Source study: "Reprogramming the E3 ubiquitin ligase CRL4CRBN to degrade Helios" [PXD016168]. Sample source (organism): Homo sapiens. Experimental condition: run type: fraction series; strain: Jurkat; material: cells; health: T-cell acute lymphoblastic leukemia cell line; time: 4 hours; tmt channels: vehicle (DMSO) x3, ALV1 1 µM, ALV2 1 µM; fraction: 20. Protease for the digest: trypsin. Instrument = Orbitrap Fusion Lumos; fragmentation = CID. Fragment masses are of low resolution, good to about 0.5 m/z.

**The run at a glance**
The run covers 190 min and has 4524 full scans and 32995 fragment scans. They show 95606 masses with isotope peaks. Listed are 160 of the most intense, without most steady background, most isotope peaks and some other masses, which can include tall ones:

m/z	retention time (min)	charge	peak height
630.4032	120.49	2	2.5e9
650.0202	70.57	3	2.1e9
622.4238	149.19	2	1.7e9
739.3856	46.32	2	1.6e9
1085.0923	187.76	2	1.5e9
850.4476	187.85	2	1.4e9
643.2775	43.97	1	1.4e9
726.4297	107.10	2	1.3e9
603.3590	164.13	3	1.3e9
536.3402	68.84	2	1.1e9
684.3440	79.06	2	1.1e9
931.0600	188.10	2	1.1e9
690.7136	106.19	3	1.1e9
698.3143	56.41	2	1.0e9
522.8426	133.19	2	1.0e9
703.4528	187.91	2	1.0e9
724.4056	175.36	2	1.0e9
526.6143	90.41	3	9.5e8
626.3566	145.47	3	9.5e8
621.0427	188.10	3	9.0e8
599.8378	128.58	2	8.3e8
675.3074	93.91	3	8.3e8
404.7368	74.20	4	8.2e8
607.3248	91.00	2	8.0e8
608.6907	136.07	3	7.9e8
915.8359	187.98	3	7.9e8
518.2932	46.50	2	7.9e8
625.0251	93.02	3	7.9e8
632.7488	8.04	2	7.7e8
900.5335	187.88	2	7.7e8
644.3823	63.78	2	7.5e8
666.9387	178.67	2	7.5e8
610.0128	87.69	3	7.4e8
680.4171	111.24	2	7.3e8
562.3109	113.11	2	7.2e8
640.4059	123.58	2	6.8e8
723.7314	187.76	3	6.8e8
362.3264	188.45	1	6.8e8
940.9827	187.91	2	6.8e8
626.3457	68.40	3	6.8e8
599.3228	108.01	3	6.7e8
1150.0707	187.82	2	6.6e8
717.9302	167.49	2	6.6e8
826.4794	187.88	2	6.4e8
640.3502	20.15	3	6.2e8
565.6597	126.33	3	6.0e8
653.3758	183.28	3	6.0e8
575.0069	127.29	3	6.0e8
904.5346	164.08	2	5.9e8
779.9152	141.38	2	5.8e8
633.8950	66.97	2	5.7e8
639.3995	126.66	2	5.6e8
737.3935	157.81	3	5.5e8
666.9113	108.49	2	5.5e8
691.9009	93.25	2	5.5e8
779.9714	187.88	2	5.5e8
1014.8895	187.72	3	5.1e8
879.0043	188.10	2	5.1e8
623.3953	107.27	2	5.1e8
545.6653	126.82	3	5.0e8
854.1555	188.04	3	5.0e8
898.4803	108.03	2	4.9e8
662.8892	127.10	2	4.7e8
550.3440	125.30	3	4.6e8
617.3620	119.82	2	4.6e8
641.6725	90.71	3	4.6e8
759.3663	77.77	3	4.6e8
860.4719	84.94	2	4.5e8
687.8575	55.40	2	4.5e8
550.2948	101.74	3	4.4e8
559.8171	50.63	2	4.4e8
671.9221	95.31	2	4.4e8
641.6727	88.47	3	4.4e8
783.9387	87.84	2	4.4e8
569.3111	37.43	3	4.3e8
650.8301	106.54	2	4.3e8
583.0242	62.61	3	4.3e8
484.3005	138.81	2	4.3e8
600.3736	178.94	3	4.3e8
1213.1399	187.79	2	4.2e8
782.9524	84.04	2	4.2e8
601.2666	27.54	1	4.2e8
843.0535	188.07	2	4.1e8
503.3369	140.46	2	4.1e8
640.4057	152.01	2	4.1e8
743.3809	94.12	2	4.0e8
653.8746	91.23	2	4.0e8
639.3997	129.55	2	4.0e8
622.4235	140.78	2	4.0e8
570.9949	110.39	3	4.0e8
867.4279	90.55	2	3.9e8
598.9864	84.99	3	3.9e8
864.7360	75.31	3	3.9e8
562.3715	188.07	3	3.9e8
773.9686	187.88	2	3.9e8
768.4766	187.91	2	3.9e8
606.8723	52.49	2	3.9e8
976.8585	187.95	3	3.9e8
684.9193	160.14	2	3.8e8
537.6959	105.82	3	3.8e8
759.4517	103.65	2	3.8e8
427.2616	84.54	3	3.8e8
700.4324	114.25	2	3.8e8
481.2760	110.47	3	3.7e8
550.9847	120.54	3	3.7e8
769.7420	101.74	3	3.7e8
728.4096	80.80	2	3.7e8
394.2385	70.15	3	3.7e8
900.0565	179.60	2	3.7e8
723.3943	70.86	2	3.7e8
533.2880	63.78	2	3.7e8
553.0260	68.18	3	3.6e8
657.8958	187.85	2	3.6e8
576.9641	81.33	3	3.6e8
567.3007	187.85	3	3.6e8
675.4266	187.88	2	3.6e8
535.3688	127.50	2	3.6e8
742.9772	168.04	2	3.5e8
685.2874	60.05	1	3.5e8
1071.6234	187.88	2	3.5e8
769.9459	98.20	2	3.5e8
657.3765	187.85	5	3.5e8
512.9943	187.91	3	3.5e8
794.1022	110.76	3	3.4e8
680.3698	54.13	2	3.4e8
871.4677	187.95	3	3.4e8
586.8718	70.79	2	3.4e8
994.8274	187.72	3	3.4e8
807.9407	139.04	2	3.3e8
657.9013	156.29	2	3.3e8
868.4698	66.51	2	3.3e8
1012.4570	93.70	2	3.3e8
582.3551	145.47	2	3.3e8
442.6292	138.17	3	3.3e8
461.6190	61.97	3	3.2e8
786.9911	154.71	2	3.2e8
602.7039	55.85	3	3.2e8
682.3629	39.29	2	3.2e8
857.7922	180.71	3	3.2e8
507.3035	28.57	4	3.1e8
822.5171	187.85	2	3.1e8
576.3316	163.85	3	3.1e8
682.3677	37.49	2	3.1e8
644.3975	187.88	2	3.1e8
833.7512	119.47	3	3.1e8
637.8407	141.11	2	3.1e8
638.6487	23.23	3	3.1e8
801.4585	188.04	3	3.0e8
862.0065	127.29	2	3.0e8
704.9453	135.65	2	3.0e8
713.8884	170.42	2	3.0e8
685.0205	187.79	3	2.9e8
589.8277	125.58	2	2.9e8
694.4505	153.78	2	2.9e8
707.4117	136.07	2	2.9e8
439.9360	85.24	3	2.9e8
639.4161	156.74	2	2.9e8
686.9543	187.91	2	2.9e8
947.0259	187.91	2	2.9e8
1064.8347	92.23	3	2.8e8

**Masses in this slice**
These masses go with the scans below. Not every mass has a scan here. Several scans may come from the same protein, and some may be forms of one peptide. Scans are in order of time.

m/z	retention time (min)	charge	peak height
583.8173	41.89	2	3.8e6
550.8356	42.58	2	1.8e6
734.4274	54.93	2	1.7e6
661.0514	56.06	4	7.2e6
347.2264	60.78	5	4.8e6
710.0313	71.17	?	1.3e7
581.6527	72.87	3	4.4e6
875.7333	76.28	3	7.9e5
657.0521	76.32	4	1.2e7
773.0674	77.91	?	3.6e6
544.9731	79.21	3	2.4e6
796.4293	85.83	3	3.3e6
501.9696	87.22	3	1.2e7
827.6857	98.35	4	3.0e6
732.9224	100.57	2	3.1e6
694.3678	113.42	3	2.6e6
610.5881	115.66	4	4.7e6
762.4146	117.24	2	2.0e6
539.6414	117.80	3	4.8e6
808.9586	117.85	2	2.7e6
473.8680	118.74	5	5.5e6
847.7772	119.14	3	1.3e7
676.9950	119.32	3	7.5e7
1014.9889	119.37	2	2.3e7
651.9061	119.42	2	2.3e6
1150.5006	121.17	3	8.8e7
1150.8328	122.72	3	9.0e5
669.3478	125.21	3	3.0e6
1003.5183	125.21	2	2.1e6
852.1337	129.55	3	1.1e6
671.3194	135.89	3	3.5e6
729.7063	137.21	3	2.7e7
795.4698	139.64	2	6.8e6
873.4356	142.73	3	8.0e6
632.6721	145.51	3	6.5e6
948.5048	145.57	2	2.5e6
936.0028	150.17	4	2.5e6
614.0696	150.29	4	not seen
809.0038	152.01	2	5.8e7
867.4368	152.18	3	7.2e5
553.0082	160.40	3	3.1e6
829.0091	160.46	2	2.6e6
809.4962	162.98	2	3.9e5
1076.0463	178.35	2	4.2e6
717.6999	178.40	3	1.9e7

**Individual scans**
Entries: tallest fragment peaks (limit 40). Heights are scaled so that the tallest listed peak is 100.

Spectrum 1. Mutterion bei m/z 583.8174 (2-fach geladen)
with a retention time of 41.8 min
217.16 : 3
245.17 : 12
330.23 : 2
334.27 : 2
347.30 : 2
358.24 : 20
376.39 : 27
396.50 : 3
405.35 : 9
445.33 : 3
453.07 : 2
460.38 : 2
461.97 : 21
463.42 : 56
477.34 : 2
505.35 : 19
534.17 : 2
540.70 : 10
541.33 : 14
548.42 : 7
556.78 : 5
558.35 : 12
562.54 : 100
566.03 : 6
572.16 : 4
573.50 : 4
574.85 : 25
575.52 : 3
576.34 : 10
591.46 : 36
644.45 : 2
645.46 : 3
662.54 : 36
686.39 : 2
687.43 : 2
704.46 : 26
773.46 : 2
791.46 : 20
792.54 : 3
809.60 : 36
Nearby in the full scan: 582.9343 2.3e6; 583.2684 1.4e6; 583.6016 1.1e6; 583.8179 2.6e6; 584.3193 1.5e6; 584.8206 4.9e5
Peaks accounted for: 463.42: y2; 809.60: y5; 662.54: y4; 591.46: y3; 376.39: y1; 704.46: b6; 574.85: p-H2O++; 461.97: y6++; 358.24: b3; 791.46: b7; 505.35: b4; 558.35: b5-H2O; 245.17: b2; 576.34: b5; 405.35: y5++; 548.42: a5; 573.50: y3-H2O; 445.33: y2-H2O; 645.46: y4-NH3; 217.16: a2; 773.46: b7-H2O; 687.43: b6-NH3; 686.39: b6-H2O; 477.34: a4; 330.23: a3; 644.45: y4-H2O
Plausible peptides:
  DEIFAQSK(tmt) (99%)

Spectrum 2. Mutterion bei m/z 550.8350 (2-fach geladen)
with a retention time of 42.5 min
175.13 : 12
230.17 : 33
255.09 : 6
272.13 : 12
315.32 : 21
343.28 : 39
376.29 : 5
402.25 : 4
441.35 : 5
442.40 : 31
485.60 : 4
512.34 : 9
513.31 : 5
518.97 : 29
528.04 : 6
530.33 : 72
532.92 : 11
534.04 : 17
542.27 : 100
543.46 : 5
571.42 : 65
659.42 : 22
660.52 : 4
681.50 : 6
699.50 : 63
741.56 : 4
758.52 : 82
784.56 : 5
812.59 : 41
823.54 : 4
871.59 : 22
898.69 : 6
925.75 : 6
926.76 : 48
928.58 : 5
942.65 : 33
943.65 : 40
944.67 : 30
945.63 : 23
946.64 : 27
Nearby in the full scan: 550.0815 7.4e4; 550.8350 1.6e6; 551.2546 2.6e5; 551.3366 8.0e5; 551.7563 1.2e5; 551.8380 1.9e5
Peaks accounted for: 542.27: p-H2O++; 758.52: y6; 530.33: y4; 571.42: b3; 699.50: b4; 926.76: b6; 812.59: b5; 343.28: b1; 442.40: b2; 659.42: y5; 315.32: a1; 272.13: y2-NH3; 175.13: y1; 512.34: y4-H2O; 681.50: b4-H2O; 898.69: a6; 784.56: a5; 660.52: y5 13C; 402.25: y3; 741.56: y6-NH3
Plausible peptides:
  (tmt)-IVEQINR (99%)

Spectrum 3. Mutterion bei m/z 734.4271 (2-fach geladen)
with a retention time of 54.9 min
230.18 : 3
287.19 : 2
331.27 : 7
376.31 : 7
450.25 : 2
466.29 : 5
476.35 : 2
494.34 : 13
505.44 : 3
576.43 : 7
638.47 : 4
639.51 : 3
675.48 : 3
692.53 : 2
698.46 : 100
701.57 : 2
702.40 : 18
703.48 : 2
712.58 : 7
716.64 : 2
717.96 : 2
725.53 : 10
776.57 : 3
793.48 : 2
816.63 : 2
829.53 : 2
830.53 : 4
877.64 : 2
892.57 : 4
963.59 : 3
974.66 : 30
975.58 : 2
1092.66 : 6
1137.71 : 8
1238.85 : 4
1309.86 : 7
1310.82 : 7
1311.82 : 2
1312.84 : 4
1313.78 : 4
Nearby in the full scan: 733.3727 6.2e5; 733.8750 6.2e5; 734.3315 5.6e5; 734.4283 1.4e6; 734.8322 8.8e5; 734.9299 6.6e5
Peaks accounted for: 974.66: y7; 494.34: b2; 725.53: p-H2O++; 1137.71: y8; 576.43: y3; 376.31: y1; 331.27: b1; 1092.66: b8; 466.29: a2; 892.57: b6; 675.48: y4; 505.44: y2; 963.59: b7; 776.57: y5; 476.35: b2-H2O; 793.48: b5; 692.53: b4; 975.58: y7 13C
Plausible peptides:
  (tmt)-TYPTTVAEK(tmt) (99%)

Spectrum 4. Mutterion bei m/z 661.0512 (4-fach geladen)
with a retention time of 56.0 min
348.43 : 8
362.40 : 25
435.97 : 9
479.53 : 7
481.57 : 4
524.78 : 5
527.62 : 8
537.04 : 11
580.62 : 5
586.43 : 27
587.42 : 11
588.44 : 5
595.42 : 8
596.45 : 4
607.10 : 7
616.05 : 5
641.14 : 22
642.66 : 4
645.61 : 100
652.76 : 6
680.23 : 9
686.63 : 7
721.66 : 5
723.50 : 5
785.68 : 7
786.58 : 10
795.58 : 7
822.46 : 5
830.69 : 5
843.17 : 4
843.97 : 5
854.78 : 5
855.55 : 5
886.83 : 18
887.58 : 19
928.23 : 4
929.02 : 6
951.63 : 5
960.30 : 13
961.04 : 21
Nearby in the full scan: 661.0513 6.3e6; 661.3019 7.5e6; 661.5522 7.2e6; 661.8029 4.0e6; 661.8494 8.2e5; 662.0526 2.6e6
Peaks accounted for: 586.43: b4; 362.40: b5++; 886.83: y15++; 960.30: y16++; 587.42: b4 13C; 537.04: b8++; 435.97: b6++; 680.23: b11++ or y17-H2O+++; 616.05: b10++; 723.50: b5; 822.46: y6
Plausible peptides:
  (tmt)-GMPAHFSDSAQTEAC(cam)YHM(ox)LSR (99%)

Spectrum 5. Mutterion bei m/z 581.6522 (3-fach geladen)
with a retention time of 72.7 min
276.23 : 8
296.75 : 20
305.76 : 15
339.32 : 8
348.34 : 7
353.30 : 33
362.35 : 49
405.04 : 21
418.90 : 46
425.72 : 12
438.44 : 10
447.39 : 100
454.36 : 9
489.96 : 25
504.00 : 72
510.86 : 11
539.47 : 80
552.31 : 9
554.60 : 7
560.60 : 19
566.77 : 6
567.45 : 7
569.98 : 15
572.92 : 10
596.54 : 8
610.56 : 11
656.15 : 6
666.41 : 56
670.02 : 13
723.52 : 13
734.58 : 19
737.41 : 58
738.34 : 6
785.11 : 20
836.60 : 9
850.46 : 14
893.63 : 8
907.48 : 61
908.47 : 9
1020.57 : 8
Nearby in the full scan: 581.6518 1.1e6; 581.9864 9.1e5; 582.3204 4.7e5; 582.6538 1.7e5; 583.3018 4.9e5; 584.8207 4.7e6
Peaks accounted for: 447.39: b7++; 539.47: b9++; 504.00: b8++; 907.48: y8; 737.41: y6; 666.41: y5; 362.35: b5++; 418.90: b6++; 785.11: b13++; 734.58: b12++; 305.76: b4++; 850.46: y7; 670.02: b11++; 723.52: b5; 425.72: y7++; 610.56: b4; 510.86: y9++; 438.44: b2 or b7-H2O++; 908.47: y8 13C; 552.31: y4; 454.36: y8++; 836.60: b6; 596.54: b10++; 893.63: b7; 1020.57: y9; 276.23: y2; 567.45: y10++; 738.34: y6 13C
Plausible peptides:
  (tmt)-AHATLLGLANM(ox)ETR (99%)

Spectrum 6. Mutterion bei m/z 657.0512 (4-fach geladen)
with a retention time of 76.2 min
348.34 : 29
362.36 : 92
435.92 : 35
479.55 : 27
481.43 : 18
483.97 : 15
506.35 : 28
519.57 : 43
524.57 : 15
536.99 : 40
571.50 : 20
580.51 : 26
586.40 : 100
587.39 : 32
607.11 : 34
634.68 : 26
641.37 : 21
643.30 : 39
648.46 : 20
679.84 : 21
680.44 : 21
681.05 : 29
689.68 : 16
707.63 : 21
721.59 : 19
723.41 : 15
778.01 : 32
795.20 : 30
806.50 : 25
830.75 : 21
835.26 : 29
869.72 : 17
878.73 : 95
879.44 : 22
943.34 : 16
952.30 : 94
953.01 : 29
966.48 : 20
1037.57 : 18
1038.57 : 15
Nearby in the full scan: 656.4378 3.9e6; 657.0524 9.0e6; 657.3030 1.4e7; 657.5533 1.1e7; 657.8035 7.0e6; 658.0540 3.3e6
Against scan 4, the neutral mass is about 16.00 Da lighter. The peaks in common include scan 4's b4, b5, b5++, b6++ and b8++. Moved by the same mass, divided by the ion's charge: that scan's y6 to 806.50, y15++ to 878.73, y16++ to 952.30.
Peaks accounted for: 586.40: b4; 878.73: y15++; 952.30: y16++; 362.36: b5++; 519.57: y8++; 536.99: b8++; 643.30: y5; 435.92: b6++; 607.11: b10-H2O++; 587.39: b4 13C; 795.20: b13++; 681.05: y17+++; 835.26: y14++; 506.35: y4; 479.55: b7++; 580.51: b9++; 634.68: y10++; 806.50: y6; 707.63: b17+++; 679.84: b11++; 830.75: b14++; 966.48: y7; 721.59: b12-H2O++; 1037.57: y8; 723.41: b5
Plausible peptides:
  (tmt)-GMPAHFSDSAQTEAC(cam)YHMLSR (99%)

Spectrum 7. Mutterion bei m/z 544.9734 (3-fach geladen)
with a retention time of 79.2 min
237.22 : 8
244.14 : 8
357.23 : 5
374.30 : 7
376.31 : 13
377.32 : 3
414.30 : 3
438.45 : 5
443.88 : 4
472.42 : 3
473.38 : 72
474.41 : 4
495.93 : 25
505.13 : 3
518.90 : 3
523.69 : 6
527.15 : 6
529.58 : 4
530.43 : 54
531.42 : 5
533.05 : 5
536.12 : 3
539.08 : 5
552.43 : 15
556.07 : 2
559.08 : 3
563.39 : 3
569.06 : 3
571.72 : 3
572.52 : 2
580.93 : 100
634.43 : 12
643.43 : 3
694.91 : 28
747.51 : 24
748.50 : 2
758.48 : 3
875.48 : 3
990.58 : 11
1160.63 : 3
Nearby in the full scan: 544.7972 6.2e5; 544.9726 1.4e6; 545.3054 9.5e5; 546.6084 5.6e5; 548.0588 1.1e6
Peaks accounted for: 580.93: b9++; 473.38: y2; 530.43: y3; 495.93: b7++; 747.51: b5; 552.43: b8++; 376.31: y1; 634.43: b4; 990.58: b7; 237.22: y2++; 374.30: b5++; 539.08: p-H2O+++; 531.42: y3 13C; 438.45: b6++; 474.41: y2 13C; 443.88: y6++; 875.48: b6; 1160.63: b9; 758.48: y5; 536.12: y8++; 563.39: b3; 643.43: y4; 748.50: b5 13C
Plausible peptides:
  (tmt)-M(ox)DAAIQDLGPK(tmt) (99%)

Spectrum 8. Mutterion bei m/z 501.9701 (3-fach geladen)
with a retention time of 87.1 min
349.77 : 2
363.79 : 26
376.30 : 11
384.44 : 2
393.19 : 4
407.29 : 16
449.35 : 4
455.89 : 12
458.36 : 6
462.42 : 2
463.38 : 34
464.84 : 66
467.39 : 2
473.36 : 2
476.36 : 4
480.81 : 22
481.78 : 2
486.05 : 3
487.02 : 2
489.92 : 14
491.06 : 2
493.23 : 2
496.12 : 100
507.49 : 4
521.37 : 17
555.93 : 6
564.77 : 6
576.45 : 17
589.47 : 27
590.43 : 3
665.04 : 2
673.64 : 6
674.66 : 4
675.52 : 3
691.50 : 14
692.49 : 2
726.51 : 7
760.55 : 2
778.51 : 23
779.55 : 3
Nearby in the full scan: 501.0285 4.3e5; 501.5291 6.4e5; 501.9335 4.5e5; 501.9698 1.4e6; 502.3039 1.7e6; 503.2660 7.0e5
Peaks accounted for: 496.12: p-H2O+++; 464.84: b6++; 463.38: y2; 589.47: b3; 363.79: b4++; 778.51: y5; 521.37: b7++; 576.45: y3; 407.29: b5++; 691.50: y4; 455.89: b6-H2O++; 376.30: y1; 726.51: b4; 476.36: b2; 779.55: y5 13C; 590.43: b3 13C; 692.49: y4 13C
Plausible peptides:
  (tmt)-FVIHSDLSK(tmt) (99%)

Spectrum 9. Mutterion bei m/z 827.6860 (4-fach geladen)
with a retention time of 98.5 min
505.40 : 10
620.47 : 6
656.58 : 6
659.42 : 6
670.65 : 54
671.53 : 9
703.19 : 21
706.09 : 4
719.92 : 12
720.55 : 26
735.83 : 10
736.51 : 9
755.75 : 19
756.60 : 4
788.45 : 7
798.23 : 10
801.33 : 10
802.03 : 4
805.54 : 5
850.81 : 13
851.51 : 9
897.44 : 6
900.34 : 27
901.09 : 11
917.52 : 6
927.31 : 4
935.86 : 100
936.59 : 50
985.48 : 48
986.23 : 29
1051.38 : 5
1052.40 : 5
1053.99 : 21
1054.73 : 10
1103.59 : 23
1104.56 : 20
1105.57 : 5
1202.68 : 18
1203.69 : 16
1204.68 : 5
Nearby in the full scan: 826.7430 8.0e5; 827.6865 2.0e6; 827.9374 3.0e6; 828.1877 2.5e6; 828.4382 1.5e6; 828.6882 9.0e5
Peaks accounted for: 935.86: y16++; 670.65: b11++; 985.48: y17++; 900.34: y15++; 1103.59: b9; 703.19: y18+++; 1053.99: y18++; 1104.56: b9 13C; 755.75: b13++; 1202.68: b10; 1203.69: b10 13C; 850.81: y14++; 719.92: b12++; 801.33: y13++; 505.40: y2; 798.23: y21+++; 788.45: b6; 620.47: y3; 659.42: b5; 917.52: b7
Plausible peptides:
  (tmt)-EASAAEEADVHVAVVVRPGNAGLTDDEK(tmt) (99%)

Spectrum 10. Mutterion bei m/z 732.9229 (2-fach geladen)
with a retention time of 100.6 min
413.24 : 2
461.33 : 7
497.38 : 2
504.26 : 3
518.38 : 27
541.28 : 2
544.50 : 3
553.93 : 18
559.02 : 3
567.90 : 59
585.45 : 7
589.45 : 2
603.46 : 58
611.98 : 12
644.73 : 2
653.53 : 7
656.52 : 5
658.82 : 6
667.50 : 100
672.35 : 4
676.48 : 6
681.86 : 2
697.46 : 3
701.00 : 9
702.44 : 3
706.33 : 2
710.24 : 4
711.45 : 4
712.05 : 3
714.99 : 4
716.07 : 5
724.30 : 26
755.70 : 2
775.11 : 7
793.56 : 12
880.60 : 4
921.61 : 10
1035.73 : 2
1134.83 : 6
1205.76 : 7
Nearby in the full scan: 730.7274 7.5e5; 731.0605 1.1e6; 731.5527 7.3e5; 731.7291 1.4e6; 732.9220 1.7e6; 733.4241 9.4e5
Peaks accounted for: 667.50: b10++; 567.90: b8++; 603.46: b9++; 518.38: b7++; 724.30: p-H2O++; 793.56: b5; 921.61: b6; 1205.76: b9; 585.45: b3; 1134.83: b8; 656.52: b4; 672.35: y6; 880.60: y8; 544.50: y5; 413.24: y4-NH3; 1035.73: b7
Plausible peptides:
  (tmt)-ILEAHQNVAQL (99%)

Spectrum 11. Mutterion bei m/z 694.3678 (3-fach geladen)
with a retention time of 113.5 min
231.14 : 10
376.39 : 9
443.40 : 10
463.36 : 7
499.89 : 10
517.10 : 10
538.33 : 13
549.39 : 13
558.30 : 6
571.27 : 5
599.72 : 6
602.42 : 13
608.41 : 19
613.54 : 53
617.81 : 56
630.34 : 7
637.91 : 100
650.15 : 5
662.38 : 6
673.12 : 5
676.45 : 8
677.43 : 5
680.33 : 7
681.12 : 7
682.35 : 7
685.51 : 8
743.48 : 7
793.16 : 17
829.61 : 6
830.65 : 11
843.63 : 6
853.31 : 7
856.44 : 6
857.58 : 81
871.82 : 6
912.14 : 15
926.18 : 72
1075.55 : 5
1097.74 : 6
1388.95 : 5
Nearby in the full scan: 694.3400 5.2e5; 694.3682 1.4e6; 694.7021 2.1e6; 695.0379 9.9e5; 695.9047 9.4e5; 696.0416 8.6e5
Peaks accounted for: 857.58: b12++; 926.18: b13++; 617.81: b13+++; 613.54: b8++; 793.16: b11++; 549.39: b7++; 499.89: b6++; 231.14: y2; 443.40: b5++; 743.48: b10++; 856.44: y7; 1097.74: b7; 1388.95: b9; 650.15: b14+++
Plausible peptides:
  (tmt)-RELQELVQYPVEHPD (99%)

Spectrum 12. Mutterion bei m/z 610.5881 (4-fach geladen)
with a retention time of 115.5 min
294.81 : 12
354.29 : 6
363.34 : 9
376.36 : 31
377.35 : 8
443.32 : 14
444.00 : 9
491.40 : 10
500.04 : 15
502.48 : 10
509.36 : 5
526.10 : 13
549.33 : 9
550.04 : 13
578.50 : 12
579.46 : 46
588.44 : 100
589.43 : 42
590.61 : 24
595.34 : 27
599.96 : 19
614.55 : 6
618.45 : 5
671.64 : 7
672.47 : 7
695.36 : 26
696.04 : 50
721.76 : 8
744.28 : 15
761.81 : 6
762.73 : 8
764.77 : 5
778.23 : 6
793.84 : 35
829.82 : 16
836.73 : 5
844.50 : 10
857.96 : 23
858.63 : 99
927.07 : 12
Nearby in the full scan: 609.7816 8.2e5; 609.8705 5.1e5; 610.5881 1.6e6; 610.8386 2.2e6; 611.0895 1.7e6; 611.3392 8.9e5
Compared with scan 11, this peptide measures about 358.24 Da heavier. The peaks in common include that scan's b5++, b6++, b7++ and b12++.
Peaks accounted for: 588.44: y3; 589.43: y3 13C; 793.84: b11++; 376.36: y1; 695.36: b9++; 857.96: b12++; 500.04: b6++; 744.28: b10++; 443.32: b5++; 526.10: y7++; 294.81: y3++; 491.40: y2; 363.34: y4++; 549.33: b7++; 377.35: y1 13C; 721.76: y10++; 778.23: y11++
Plausible peptides:
  (tmt)-RELQELVQ(deam)YPVEHPDK(tmt) (85%)
  (tmt)-RELQ(deam)ELVQYPVEHPDK(tmt) (5%)
Positional isomers that this scan does not fully resolve.

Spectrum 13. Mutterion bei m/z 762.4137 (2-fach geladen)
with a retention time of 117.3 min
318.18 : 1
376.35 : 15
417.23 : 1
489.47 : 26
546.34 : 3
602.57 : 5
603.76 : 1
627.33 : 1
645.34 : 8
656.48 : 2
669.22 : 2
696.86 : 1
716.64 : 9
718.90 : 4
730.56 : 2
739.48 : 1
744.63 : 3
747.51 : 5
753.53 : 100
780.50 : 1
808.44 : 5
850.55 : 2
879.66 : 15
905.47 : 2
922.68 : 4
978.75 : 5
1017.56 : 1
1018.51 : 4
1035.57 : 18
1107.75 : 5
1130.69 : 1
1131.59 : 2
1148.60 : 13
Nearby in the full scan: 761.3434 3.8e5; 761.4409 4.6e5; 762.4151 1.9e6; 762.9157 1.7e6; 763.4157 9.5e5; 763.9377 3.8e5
Peaks accounted for: 753.53: p-H2O++; 489.47: y2; 1035.57: b9; 879.66: y5; 376.35: y1; 1148.60: b10; 716.64: y4; 645.34: b6; 1107.75: y7; 978.75: y6; 602.57: y3; 808.44: b7; 1018.51: b9-NH3; 922.68: b8; 546.34: b5; 1131.59: b10-NH3; 905.47: b8-NH3; 627.33: b6-H2O; 417.23: b4; 603.76: y3 13C; 318.18: b3; 1017.56: b9-H2O
Plausible peptides:
  DSDVEVYNIIK(tmt) (99%)

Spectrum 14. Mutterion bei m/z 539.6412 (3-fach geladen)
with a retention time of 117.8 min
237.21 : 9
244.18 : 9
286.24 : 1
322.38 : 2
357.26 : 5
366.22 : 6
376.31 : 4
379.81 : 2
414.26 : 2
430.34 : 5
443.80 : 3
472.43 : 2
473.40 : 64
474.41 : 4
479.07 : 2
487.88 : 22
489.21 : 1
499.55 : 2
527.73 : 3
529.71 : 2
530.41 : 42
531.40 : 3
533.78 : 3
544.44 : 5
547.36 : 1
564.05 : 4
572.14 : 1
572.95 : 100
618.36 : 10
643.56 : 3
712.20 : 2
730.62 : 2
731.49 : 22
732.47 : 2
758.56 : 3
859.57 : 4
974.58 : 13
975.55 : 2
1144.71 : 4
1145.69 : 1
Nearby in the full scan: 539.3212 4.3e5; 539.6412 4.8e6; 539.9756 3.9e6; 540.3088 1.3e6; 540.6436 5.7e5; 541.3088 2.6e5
Relative to scan 7, this peptide measures about 16.00 Da lighter. Recurring here: that scan's y1, y2, y2++, y3, y4, y5 and y6++. Shifted by that mass, divided by the ion's charge: that scan's b3 to 547.36, b4 to 618.36, b5 to 731.49, b5++ to 366.22, b6 to 859.57.
Peaks accounted for: 572.95: b9++; 473.40: y2; 530.41: y3; 487.88: b7++; 731.49: b5; 974.58: b7; 618.36: b4; 237.21: y2++; 366.22: b5++; 357.26: b5-H2O++; 430.34: b6++; 544.44: b8++; 1144.71: b9; 376.31: y1; 564.05: b9-H2O++; 474.41: y2 13C; 859.57: b6; 531.40: y3 13C; 758.56: y5; 533.78: p-H2O+++; 643.56: y4; 443.80: y6++; 732.47: b5 13C; 975.55: b7 13C; 547.36: b3; 1145.69: b9 13C
Plausible peptides:
  (tmt)-MDAAIQDLGPK(tmt) (99%)

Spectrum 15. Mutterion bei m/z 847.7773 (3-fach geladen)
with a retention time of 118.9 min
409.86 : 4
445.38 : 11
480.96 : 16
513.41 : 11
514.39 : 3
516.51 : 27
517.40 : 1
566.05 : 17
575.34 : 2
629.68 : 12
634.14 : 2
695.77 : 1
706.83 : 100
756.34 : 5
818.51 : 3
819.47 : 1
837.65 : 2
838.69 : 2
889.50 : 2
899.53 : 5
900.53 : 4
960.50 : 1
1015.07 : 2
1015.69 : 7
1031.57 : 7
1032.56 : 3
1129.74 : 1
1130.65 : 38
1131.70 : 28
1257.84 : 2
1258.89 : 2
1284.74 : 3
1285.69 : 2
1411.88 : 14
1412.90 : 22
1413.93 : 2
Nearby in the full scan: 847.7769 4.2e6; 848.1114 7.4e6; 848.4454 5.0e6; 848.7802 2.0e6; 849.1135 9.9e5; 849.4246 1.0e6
Peaks accounted for: 706.83: y13++; 1130.65: b10; 1131.70: b10 13C; 516.51: b9++; 566.05: b10++; 480.96: b8++; 1411.88: y13; 629.68: y11++; 445.38: b7++; 513.41: y4; 1031.57: b9; 756.34: y14++; 409.86: b6++; 818.51: b6; 514.39: y4 13C; 1032.56: b9 13C; 1284.74: b12; 837.65: y7; 1015.07: b19++; 889.50: b7; 1285.69: b12 13C; 1257.84: y11; 838.69: y7 13C; 960.50: b8; 819.47: b6 13C
Plausible peptides:
  (tmt)-SADGEEAAAVPGPPPEPQVPQLR (90%)

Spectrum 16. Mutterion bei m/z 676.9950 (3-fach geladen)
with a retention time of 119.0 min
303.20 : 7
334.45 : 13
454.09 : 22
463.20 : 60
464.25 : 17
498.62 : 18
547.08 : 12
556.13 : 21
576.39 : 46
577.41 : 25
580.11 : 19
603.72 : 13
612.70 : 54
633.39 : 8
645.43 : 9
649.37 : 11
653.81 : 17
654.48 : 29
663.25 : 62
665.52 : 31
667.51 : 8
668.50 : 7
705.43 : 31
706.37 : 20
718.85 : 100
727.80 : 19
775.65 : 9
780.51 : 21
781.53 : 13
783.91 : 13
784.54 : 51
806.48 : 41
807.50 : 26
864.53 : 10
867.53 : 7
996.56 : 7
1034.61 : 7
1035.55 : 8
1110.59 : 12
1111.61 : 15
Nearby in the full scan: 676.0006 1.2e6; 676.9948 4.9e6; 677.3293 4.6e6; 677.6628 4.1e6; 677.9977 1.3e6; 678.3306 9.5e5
Peaks accounted for: 663.25: b11++; 463.20: y3; 612.70: b10++; 784.54: y14++; 576.39: y4 or b3; 806.48: y6; 705.43: y5; 807.50: y6 13C; 556.13: b9++; 780.51: b5; 727.80: y13++ or b12++; 498.62: b8++; 653.81: b11-H2O++; 464.25: y3 13C; 781.53: b5 13C; 783.91: b13++; 1110.59: b9; 547.08: b9-H2O++; 633.39: b4; 303.20: y2; 867.53: b6; 1034.61: y8
Plausible peptides:
  (tmt)-MTNGFSGADLTEIC(cam)QR (99%)

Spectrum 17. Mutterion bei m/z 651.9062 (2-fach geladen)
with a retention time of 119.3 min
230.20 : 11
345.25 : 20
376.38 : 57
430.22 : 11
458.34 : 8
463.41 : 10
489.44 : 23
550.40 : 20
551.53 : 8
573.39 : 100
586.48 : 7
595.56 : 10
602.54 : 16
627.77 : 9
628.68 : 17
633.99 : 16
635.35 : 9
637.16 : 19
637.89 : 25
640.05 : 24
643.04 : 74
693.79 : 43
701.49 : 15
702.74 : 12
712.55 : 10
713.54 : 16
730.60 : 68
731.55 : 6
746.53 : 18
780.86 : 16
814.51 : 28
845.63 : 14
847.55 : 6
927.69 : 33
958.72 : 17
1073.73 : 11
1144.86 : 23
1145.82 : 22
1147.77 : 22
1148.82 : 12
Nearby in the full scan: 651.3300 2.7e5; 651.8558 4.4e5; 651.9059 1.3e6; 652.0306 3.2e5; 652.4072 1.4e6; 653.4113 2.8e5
Peaks accounted for: 573.39: b3; 643.04: p-H2O++; 730.60: y4; 376.38: y1; 927.69: b6; 814.51: b5; 489.44: y2; 345.25: b1; 958.72: y6; 713.54: y4-NH3; 602.54: y3; 701.49: b4; 845.63: y5; 712.55: y4-H2O; 458.34: b2; 731.55: y4 13C
Plausible peptides:
  (tmt)-DLDQLIK(tmt) (99%)

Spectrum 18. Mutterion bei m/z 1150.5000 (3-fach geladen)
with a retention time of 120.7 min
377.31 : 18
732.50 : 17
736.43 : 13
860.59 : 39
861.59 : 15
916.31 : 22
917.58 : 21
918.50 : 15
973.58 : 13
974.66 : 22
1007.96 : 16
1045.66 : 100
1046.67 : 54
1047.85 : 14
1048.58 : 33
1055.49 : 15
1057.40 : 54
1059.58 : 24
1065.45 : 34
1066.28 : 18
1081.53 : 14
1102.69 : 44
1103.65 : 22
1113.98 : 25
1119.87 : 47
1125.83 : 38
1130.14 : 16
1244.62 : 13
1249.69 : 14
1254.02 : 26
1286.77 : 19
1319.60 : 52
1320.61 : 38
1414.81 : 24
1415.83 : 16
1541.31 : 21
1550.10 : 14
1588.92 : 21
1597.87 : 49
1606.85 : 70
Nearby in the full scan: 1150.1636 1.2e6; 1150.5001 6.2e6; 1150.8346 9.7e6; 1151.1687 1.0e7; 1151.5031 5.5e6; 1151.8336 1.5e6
Peaks accounted for: 1045.66: b9; 1057.40: b23-H2O++; 1046.67: b9 13C; 1319.60: y11; 1102.69: b10; 860.59: b6; 1320.61: y11 13C; 1414.81: b13; 974.66: b8; 1103.65: b10 13C; 916.31: b19++; 917.58: b7; 1286.77: b12; 377.31: b1; 732.50: b5; 1415.83: b13 13C; 1055.49: y9; 918.50: b7 13C; 861.59: b6 13C; 1550.10: b31++; 736.43: b14++
Plausible peptides:
  (tmt)-FPSGNQGGAGPSQGSGGGTGGSVYTEDNDDDLYG (90%)

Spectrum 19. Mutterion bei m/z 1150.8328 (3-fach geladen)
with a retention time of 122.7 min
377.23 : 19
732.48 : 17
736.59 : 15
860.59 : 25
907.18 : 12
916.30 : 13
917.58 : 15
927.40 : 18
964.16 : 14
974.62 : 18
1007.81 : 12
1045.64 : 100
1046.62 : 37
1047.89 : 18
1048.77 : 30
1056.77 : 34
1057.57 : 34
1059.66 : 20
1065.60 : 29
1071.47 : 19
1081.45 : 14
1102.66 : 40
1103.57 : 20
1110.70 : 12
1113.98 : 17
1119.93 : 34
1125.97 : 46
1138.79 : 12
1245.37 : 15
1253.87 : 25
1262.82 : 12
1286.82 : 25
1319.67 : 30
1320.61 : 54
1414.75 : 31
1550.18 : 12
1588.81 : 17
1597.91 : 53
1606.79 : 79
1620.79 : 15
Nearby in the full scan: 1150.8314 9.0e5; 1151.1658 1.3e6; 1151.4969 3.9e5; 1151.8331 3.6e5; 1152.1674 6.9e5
Peaks accounted for: 1045.64: b9; 1606.79: b32++; 1320.61: y11; 1597.91: b16-H2O or b32-H2O++; 1102.66: b10; 1046.62: b9 13C; 1414.75: b13; 1286.82: b12; 1253.87: b26-H2O++; 860.59: b6; 1103.57: b10 13C; 377.23: b1; 927.40: y8; 974.62: b8; 732.48: b5; 917.58: b7; 1620.79: y15; 736.59: b14++; 964.16: b21-H2O++; 916.30: b19++; 1262.82: b26++; 1007.81: b22-H2O++; 1550.18: b31++; 907.18: b19-H2O++; 1138.79: b24-H2O++
Plausible peptides:
  (tmt)-FPSGNQGGAGPSQGSGGGTGGSVYTEDN(deam)DDDLYG (40%)
  (tmt)-FPSGNQGGAGPSQ(deam)GSGGGTGGSVYTEDNDDDLYG (15%)
  (tmt)-FPSGNQGGAGPSQGSGGGTGGSVYTEDNDDDLYG isolated at M+1 (10%)

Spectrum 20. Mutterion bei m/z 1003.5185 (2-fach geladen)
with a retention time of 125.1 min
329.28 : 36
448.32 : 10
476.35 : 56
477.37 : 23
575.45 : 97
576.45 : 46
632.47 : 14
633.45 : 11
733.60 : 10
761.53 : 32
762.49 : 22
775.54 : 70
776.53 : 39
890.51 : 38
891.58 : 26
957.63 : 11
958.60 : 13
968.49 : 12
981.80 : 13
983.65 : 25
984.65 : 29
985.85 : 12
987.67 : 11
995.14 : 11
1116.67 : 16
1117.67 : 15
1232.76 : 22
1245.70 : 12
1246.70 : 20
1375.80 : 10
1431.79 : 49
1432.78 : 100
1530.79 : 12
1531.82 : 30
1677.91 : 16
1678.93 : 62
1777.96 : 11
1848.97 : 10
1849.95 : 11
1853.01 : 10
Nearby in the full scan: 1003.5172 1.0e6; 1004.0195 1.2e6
Peaks accounted for: 575.45: y5 or b3; 775.54: y7; 476.35: b2; 1431.79: y13; 776.53: y7 13C; 890.51: b6; 329.28: b1; 761.53: b5; 984.65: y9-NH3; 891.58: b6 13C; 983.65: y9-H2O; 477.37: b2 13C; 1116.67: y10; 1677.91: y15; 632.47: b4; 1530.79: y14; 985.85: y9-NH3 13C; 1245.70: y11; 987.67: b7-H2O; 448.32: a2; 733.60: a5
Plausible peptides:
  (tmt)-VFVGEEDPEAESVTLR (99%)

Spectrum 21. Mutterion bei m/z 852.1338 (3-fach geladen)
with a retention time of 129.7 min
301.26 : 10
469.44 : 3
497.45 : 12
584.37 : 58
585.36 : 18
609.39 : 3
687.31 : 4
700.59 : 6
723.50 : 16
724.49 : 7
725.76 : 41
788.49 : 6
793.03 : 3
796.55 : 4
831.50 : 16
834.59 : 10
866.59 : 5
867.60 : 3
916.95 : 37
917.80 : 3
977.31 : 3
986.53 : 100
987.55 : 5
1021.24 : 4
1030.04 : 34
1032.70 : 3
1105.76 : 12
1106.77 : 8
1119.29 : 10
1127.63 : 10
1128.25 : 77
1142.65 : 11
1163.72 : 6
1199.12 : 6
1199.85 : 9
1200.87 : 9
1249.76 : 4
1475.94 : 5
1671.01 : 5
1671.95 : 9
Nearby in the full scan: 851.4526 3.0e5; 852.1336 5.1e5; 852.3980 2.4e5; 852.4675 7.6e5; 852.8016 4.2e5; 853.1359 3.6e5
Peaks accounted for: 986.53: b17++; 584.37: y5; 725.76: y13++; 916.95: y17++; 585.36: y5 13C; 723.50: b5; 1105.76: b9; 497.45: b3 or y4; 1127.63: y21++; 301.26: b1; 1200.87: b10-H2O; 1106.77: b9 13C; 724.49: b5 13C; 796.55: y7; 1249.76: y11; 977.31: b17-H2O++; 469.44: a3; 1032.70: y9-NH3; 793.03: b14-H2O++
Plausible peptides:
  (tmt)-APVPEPGLDLSLSPRPDSPQPR (90%)

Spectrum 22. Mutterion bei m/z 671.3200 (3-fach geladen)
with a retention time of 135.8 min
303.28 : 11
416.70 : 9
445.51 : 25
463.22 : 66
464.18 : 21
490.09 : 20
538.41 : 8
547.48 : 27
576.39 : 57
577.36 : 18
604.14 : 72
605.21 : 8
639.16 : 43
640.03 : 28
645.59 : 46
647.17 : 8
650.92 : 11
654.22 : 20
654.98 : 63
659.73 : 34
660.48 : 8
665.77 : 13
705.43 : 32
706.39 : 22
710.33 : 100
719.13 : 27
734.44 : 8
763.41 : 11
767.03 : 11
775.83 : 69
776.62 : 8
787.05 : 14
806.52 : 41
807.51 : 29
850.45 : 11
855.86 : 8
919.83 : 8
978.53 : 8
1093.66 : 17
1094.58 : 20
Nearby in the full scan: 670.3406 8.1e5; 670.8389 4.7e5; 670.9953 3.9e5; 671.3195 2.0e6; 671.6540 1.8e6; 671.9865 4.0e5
Compared with scan 16, the neutral mass is about 17.02 Da lighter. Shared peaks include that scan's y2, y3, y5 and y6. Shifted by that mass, divided by the ion's charge: scan 16's b5 to 763.41, b6 to 850.45, b8++ to 490.09, b9 to 1093.66, b9++ to 547.48.
Peaks accounted for: 604.14: b10++; 775.83: y14++ or b13++; 463.22: y3; 576.39: y4; 645.59: b11-H2O++; 806.52: y6; 705.43: y5; 719.13: b12++; 547.48: b9++; 464.18: y3 13C; 654.22: b11++; 490.09: b8++; 577.36: y4 13C; 1093.66: b9; 665.77: p-H2O+++; 850.45: b6; 763.41: b5; 303.28: y2; 855.86: b14++; 919.83: b15++ or y7; 978.53: b8; 538.41: b9-H2O++
Plausible peptides:
  (tmt)-MTN(-nh3)GFSGADLTEIC(cam)QR (70%)

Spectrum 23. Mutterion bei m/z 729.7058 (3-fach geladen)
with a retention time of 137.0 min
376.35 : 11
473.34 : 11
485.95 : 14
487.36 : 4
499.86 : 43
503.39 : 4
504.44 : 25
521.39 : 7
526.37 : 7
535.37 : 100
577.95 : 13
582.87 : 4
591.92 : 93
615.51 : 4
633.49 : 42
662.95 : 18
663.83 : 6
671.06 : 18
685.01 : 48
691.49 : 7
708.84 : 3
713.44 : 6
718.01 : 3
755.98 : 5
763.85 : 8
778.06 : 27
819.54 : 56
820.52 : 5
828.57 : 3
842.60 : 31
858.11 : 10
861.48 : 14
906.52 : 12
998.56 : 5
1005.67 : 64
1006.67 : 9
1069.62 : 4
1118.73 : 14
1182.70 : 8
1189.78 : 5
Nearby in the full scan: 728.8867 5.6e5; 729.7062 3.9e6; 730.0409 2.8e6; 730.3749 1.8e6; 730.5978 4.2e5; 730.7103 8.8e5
Peaks accounted for: 535.37: b7++; 591.92: b8++; 1005.67: y5; 819.54: y4; 685.01: b9++; 499.86: b6++; 633.49: y3; 842.60: b11++; 778.06: b10++; 504.44: y2; 1118.73: y6; 861.48: b5; 906.52: b12++ or y12-H2O++; 473.34: b2; 376.35: y1; 858.11: y11++; 1006.67: y5 13C; 1182.70: b8; 526.37: b7-H2O++; 820.52: y4 13C; 998.56: b6; 1189.78: y7; 755.98: y10-H2O++; 615.51: y3-H2O; 582.87: b8-H2O++; 1069.62: b7; 487.36: y2-NH3; 503.39: y5++
Plausible peptides:
  (tmt)-QDWSDHAIWWEQK(tmt) (99%)

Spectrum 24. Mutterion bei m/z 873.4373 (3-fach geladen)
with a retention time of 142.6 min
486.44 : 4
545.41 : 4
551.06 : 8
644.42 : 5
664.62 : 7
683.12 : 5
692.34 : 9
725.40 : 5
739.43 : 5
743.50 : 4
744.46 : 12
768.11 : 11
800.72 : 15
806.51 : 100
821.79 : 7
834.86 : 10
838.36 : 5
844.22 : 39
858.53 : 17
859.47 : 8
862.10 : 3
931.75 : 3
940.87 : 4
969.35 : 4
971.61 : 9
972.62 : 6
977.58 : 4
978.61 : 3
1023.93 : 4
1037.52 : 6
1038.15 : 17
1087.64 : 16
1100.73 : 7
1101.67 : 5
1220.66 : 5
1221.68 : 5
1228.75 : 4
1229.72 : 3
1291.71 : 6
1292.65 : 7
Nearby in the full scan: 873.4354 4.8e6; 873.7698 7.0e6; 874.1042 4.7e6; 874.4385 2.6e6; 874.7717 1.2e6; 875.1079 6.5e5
Peaks accounted for: 806.51: b21+++; 844.22: b22+++; 858.53: b6; 744.46: b19+++; 768.11: b20+++; 692.34: b17+++; 971.61: b7; 859.47: b6 13C; 1100.73: b8; 1291.71: y13; 972.62: b7 13C; 1101.67: b8 13C; 1220.66: y12; 644.42: b4; 739.43: y8; 1221.68: y12 13C; 1228.75: b9; 977.58: y10; 743.50: b5; 545.41: y6; 978.61: y10 13C; 1229.72: b9 13C
Plausible peptides:
  (tmt)-LADDVDLEQVANETHGHVGADLA (99%)

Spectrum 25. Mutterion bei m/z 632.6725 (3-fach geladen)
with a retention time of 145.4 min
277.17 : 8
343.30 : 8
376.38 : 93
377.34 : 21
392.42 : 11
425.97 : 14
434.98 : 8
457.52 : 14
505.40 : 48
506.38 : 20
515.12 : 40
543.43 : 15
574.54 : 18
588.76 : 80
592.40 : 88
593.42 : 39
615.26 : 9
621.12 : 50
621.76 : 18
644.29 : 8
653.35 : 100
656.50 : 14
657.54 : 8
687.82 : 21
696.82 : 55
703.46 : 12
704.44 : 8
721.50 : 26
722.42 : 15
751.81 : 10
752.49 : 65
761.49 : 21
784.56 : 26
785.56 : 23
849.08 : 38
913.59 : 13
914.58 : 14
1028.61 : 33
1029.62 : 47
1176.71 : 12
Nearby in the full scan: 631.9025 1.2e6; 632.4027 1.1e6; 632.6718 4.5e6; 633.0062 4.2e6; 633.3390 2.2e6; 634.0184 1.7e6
Peaks accounted for: 376.38: y1; 592.40: y3; 588.76: b8++; 696.82: b10++; 621.12: y8++; 505.40: y2; 515.12: b7++; 593.42: y3 13C; 1028.61: b7; 721.50: y4; 784.56: b5; 377.34: y1 13C; 506.38: y2 13C; 722.42: y4 13C; 543.43: b3; 457.52: b6++; 656.50: b4; 913.59: b6; 703.46: y4-H2O; 434.98: y5++; 343.30: b1
Plausible peptides:
  (tmt)-IAELQEDFESEK(tmt) (99%)

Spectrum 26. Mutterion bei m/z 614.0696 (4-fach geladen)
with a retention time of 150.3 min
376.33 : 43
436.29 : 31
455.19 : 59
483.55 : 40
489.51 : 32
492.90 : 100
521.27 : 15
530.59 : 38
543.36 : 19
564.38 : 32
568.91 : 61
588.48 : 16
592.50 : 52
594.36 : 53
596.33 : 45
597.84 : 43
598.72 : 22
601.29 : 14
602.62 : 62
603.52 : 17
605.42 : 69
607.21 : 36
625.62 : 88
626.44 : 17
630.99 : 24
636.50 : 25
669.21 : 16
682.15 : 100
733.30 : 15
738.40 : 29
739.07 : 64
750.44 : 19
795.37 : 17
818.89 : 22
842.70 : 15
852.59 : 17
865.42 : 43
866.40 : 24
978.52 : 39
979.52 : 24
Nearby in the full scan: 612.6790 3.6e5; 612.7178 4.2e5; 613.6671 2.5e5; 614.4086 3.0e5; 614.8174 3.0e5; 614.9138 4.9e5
Peaks accounted for: 682.15: b9++; 492.90: b6++ or b10+++; 625.62: b8++; 605.42: b3; 568.91: b12+++; 455.19: b9+++; 865.42: y7; 978.52: y8; 530.59: b11+++; 607.21: b13+++; 564.38: y4; 436.29: y3; 738.40: b10++; 630.99: b14+++; 866.40: y7 13C; 979.52: y8 13C; 750.44: y6; 852.59: b12++; 795.37: b11++; 733.30: y6-NH3
Plausible peptides:
  (tmt)-NNFEHIQHIIIDDAQNFR (99%)

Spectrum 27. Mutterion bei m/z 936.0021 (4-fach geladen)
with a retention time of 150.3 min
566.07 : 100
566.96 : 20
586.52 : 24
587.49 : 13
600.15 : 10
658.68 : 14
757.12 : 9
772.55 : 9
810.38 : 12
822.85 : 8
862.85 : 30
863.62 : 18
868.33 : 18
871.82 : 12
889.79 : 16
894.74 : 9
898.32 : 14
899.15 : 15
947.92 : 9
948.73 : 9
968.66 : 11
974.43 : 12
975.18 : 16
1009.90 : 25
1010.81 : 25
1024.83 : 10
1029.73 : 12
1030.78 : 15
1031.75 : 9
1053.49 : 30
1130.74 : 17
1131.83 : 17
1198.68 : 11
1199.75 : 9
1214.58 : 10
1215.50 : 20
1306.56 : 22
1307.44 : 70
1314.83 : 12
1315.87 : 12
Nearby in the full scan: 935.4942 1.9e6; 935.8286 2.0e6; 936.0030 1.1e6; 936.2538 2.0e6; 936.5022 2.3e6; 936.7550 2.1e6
Peaks accounted for: 566.07: b6++; 862.85: y13++; 1009.90: b14++ or b23+++; 586.52: y3; 1306.56: y21++; 868.33: b11++; 1130.74: b6; 898.32: y14++; 974.43: b13++; 1314.83: b8; 1315.87: b8 13C; 1198.68: y8; 1214.58: y19++; 600.15: y8++; 1199.75: y8 13C; 947.92: y15++ or b21+++; 772.55: y5
Plausible peptides:
  (tmt)-K(tmt)VVETDPSPYC(cam)IVAPDTVIHC(cam)EGEPIK(tmt) (90%)

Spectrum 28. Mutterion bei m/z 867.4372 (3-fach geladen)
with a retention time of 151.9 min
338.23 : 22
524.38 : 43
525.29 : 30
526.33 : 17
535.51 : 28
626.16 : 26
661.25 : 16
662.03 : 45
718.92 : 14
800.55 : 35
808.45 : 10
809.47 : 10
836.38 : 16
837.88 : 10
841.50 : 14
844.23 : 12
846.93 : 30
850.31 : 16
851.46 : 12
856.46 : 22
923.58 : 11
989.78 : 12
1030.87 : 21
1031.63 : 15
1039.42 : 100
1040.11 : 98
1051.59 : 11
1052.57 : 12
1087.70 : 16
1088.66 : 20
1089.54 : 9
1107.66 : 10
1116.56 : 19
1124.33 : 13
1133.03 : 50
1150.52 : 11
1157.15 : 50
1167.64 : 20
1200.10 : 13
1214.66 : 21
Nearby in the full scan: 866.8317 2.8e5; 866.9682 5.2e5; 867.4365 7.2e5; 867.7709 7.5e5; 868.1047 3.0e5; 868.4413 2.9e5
Peaks accounted for: 1039.42: b18++; 524.38: y3; 800.55: b6; 626.16: b10++; 338.23: y2; 850.31: y14++; 1087.70: b9; 841.50: y14-H2O++; 1051.59: y8; 808.45: y6
Plausible peptides:
  (tmt)-QVSAGQTSVYALDENGNLWYR (90%)

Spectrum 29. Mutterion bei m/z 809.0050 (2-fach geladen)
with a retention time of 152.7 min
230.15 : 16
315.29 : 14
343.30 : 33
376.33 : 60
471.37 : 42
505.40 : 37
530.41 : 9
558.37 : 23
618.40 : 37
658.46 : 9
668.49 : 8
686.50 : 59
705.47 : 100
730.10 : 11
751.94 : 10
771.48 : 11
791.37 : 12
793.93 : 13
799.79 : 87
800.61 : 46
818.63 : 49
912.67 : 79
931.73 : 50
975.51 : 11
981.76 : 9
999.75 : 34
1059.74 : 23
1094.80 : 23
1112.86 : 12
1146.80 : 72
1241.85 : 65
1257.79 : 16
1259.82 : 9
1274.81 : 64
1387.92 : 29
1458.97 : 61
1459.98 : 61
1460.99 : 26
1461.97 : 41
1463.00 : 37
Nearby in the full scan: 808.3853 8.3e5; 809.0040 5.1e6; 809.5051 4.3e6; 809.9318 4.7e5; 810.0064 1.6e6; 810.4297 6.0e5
Peaks accounted for: 705.47: y4; 799.79: p-H2O++; 912.67: b6; 1146.80: y8; 1241.85: b9; 1274.81: y9; 376.33: y1; 686.50: b4; 931.73: y6; 818.63: y5; 471.37: b2; 618.40: y3; 505.40: y2; 999.75: b7; 343.30: b1; 558.37: b3; 1059.74: y7; 1094.80: b8-H2O; 1257.79: y9-NH3; 315.29: a1; 1112.86: b8; 771.48: a5; 530.41: a3; 658.46: a4; 981.76: b7-H2O; 668.49: b4-H2O
Plausible peptides:
  (tmt)-LQSQLLSLEK(tmt) (55%)
  (tmt)-LQSQLLSIEK(tmt) (40%)
Mass alone cannot separate the I and L versions.

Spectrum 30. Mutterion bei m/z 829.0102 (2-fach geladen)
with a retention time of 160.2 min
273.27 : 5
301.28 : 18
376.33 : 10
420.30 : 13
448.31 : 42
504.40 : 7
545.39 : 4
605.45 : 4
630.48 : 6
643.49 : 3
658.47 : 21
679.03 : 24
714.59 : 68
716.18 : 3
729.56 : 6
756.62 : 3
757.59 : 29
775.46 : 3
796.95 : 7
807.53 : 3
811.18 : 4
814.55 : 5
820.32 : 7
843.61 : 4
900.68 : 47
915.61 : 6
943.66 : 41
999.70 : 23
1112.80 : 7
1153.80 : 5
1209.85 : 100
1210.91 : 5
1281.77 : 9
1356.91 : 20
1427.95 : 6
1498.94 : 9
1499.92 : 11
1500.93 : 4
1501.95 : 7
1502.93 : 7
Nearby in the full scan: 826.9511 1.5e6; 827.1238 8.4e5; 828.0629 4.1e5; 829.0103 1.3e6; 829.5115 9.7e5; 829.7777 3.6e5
Peaks accounted for: 1209.85: y9; 714.59: y4; 900.68: y6; 448.31: b2; 943.66: b7; 757.59: b5; 679.03: y10++; 999.70: y7; 658.47: b4; 1356.91: y10; 301.28: b1; 420.30: a2; 376.33: y1; 1281.77: b10; 820.32: p-H2O++; 1112.80: y8; 504.40: y2; 915.61: a7; 729.56: a5; 630.48: a4; 273.27: a1; 1153.80: b9; 1210.91: y9 13C; 814.55: b6; 843.61: y5; 605.45: y9++; 545.39: b3
Plausible peptides:
  (tmt)-AFPIVGEPLQK(tmt) (99%)

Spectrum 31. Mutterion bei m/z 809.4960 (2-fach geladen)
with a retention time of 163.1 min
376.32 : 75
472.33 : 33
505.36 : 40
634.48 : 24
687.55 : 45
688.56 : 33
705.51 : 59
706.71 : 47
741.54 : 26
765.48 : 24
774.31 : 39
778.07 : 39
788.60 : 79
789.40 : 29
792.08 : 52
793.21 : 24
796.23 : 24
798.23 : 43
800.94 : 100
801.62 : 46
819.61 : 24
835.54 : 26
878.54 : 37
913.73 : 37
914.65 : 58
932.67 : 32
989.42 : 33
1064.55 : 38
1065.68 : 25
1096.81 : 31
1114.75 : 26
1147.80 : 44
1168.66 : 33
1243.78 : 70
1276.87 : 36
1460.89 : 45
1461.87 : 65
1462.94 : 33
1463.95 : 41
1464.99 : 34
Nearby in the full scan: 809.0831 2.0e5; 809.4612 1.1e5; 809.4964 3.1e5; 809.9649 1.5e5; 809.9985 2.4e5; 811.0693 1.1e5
Peaks accounted for: 800.94: p-H2O++; 376.32: y1; 705.51: y4; 687.55: b4; 1147.80: y8; 505.36: y2; 913.73: b6
Plausible peptides:
  (tmt)-LQSQ(deam)LLSLEK(tmt) (45%)
  (tmt)-LQ(deam)SQLLSLEK(tmt) (45%)
  (tmt)-LQ(deam)SQLLSIEK(tmt) (5%)

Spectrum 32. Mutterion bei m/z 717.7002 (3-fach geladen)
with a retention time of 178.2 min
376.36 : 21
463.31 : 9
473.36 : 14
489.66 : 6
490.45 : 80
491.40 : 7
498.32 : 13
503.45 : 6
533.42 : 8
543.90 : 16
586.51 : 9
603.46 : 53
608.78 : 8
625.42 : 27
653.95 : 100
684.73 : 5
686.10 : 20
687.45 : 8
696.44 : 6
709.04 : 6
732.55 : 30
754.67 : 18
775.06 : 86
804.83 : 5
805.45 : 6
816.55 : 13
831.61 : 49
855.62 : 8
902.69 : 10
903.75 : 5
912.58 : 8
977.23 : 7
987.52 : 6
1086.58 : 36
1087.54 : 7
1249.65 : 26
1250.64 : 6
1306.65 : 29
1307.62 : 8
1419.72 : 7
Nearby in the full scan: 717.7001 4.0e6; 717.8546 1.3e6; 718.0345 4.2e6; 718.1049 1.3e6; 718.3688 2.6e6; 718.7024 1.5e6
Peaks accounted for: 653.95: b9++; 775.06: b11++; 490.45: y2; 603.46: y3; 831.61: b12++; 1086.58: b7; 732.55: y4; 1306.65: b9; 625.42: b8++; 1249.65: b8; 376.36: y1; 543.90: b7++; 473.36: y2-NH3; 902.69: y6; 586.51: y3-NH3; 533.42: y7++; 1307.62: b9 13C; 1087.54: b7 13C; 1419.72: b10; 491.40: y2 13C; 987.52: b6; 1250.64: b8 13C; 903.75: y6 13C
Plausible peptides:
  (tmt)-YDGFDC(cam)VYGLELNK(tmt) (99%)

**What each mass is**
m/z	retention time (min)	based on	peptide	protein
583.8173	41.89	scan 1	DEIFAQSK(tmt)	MYH10
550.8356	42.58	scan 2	(tmt)-IVEQINR	FERMT3
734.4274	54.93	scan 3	(tmt)-TYPTTVAEK(tmt)	PTPN22
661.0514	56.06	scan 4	(tmt)-GMPAHFSDSAQTEAC(cam)YHM(ox)LSR	FERMT3
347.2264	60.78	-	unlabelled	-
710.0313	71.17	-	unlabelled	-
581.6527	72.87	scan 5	(tmt)-AHATLLGLANM(ox)ETR	NUP133
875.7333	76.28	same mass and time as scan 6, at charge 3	(tmt)-GMPAHFSDSAQTEAC(cam)YHMLSR	FERMT3
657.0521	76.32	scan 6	(tmt)-GMPAHFSDSAQTEAC(cam)YHMLSR	FERMT3
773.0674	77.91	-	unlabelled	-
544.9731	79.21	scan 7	(tmt)-M(ox)DAAIQDLGPK(tmt)	TBC1D24
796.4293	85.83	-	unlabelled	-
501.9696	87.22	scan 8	(tmt)-FVIHSDLSK(tmt)	TUBGCP5
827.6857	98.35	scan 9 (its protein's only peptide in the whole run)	(tmt)-EASAAEEADVHVAVVVRPGNAGLTDDEK(tmt)	ENOPH1 (rests on one peptide)
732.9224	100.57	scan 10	(tmt)-ILEAHQNVAQL	FERMT3
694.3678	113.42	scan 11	(tmt)-RELQELVQYPVEHPD	VCP
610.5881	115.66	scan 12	(tmt)-RELQELVQ(deam)YPVEHPDK(tmt) (site uncertain)	VCP
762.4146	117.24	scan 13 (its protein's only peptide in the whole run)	DSDVEVYNIIK(tmt)	SHMT1 (rests on one peptide)
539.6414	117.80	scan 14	(tmt)-MDAAIQDLGPK(tmt)	TBC1D24
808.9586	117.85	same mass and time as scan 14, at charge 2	(tmt)-MDAAIQDLGPK(tmt)	TBC1D24
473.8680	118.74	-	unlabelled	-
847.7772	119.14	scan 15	(tmt)-SADGEEAAAVPGPPPEPQVPQLR	PPP1R35
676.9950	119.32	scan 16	(tmt)-MTNGFSGADLTEIC(cam)QR	VCP
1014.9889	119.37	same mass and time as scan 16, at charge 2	(tmt)-MTNGFSGADLTEIC(cam)QR	VCP
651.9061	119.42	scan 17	(tmt)-DLDQLIK(tmt)	TUBGCP5
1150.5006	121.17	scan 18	(tmt)-FPSGNQGGAGPSQGSGGGTGGSVYTEDNDDDLYG	VCP
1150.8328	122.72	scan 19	(tmt)-FPSGNQGGAGPSQGSGGGTGGSVYTEDN(deam)DDDLYG (only a guess)	VCP, if the peptide is right
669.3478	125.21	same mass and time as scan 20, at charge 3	(tmt)-VFVGEEDPEAESVTLR	FERMT3
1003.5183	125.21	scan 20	(tmt)-VFVGEEDPEAESVTLR	FERMT3
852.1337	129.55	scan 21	(tmt)-APVPEPGLDLSLSPRPDSPQPR	PPP1R35
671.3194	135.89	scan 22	(tmt)-MTN(-nh3)GFSGADLTEIC(cam)QR (uncertain)	VCP, if the peptide is right
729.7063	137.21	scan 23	(tmt)-QDWSDHAIWWEQK(tmt)	FERMT3
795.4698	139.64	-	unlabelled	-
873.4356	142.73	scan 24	(tmt)-LADDVDLEQVANETHGHVGADLA	VCP
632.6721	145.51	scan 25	(tmt)-IAELQEDFESEK(tmt)	MYH10
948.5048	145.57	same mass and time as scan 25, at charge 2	(tmt)-IAELQEDFESEK(tmt)	MYH10
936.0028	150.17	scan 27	(tmt)-K(tmt)VVETDPSPYC(cam)IVAPDTVIHC(cam)EGEPIK(tmt)	VCP
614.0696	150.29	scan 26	(tmt)-NNFEHIQHIIIDDAQNFR	SLFN5
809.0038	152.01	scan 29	(tmt)-LQSQLLSLEK(tmt) (I or L uncertain)	DNM2 (or a close relative)
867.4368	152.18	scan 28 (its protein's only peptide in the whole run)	(tmt)-QVSAGQTSVYALDENGNLWYR	TECPR1 (rests on one peptide)
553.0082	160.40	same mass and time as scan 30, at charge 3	(tmt)-AFPIVGEPLQK(tmt)	PTPN22
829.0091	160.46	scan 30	(tmt)-AFPIVGEPLQK(tmt)	PTPN22
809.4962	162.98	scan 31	(tmt)-LQSQ(deam)LLSLEK(tmt) (site uncertain)	DNM2 (or a close relative)
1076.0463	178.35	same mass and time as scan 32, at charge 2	(tmt)-YDGFDC(cam)VYGLELNK(tmt)	SPIN1
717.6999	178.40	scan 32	(tmt)-YDGFDC(cam)VYGLELNK(tmt)	SPIN1

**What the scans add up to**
- Scans 1 and 25: 2 peptides of Myosin-10 (MYH10, P35580). These scans cover residues 1120-1131 and 1669-1676 of its 1976 residues.
- Scans 2, 4, 6, 10, 20 and 23: 5 peptides of Fermitin family homolog 3 (FERMT3, Q86UX7). These scans cover residues 20-35, 49-55, 57-69, 180-200 and 524-534 of its 667 residues.
- Scans 3 and 30: 2 peptides of Tyrosine-protein phosphatase non-receptor type 22 (PTPN22, Q9Y2R2). These scans cover residues 43-51 and 401-411 of its 807 residues.
- Scans 8 and 17: 2 peptides of Gamma-tubulin complex component 5 (TUBGCP5, Q96RT8). These scans cover residues 72-80 and 922-928 of its 1024 residues.
- Scans 11, 12, 16, 18, 24 and 27: 6 peptides of Transitional endoplasmic reticulum ATPase (VCP, P55072). These scans cover residues 164-190, 390-412, 487-502, 678-693 and 773-806 of its 806 residues. Scans 19 and 22 may belong here too.
- Scans 15 and 21: 2 peptides of Protein phosphatase 1 regulatory subunit 35 (PPP1R35, Q8TAP8). These scans cover residues 12-56 of its 253 residues.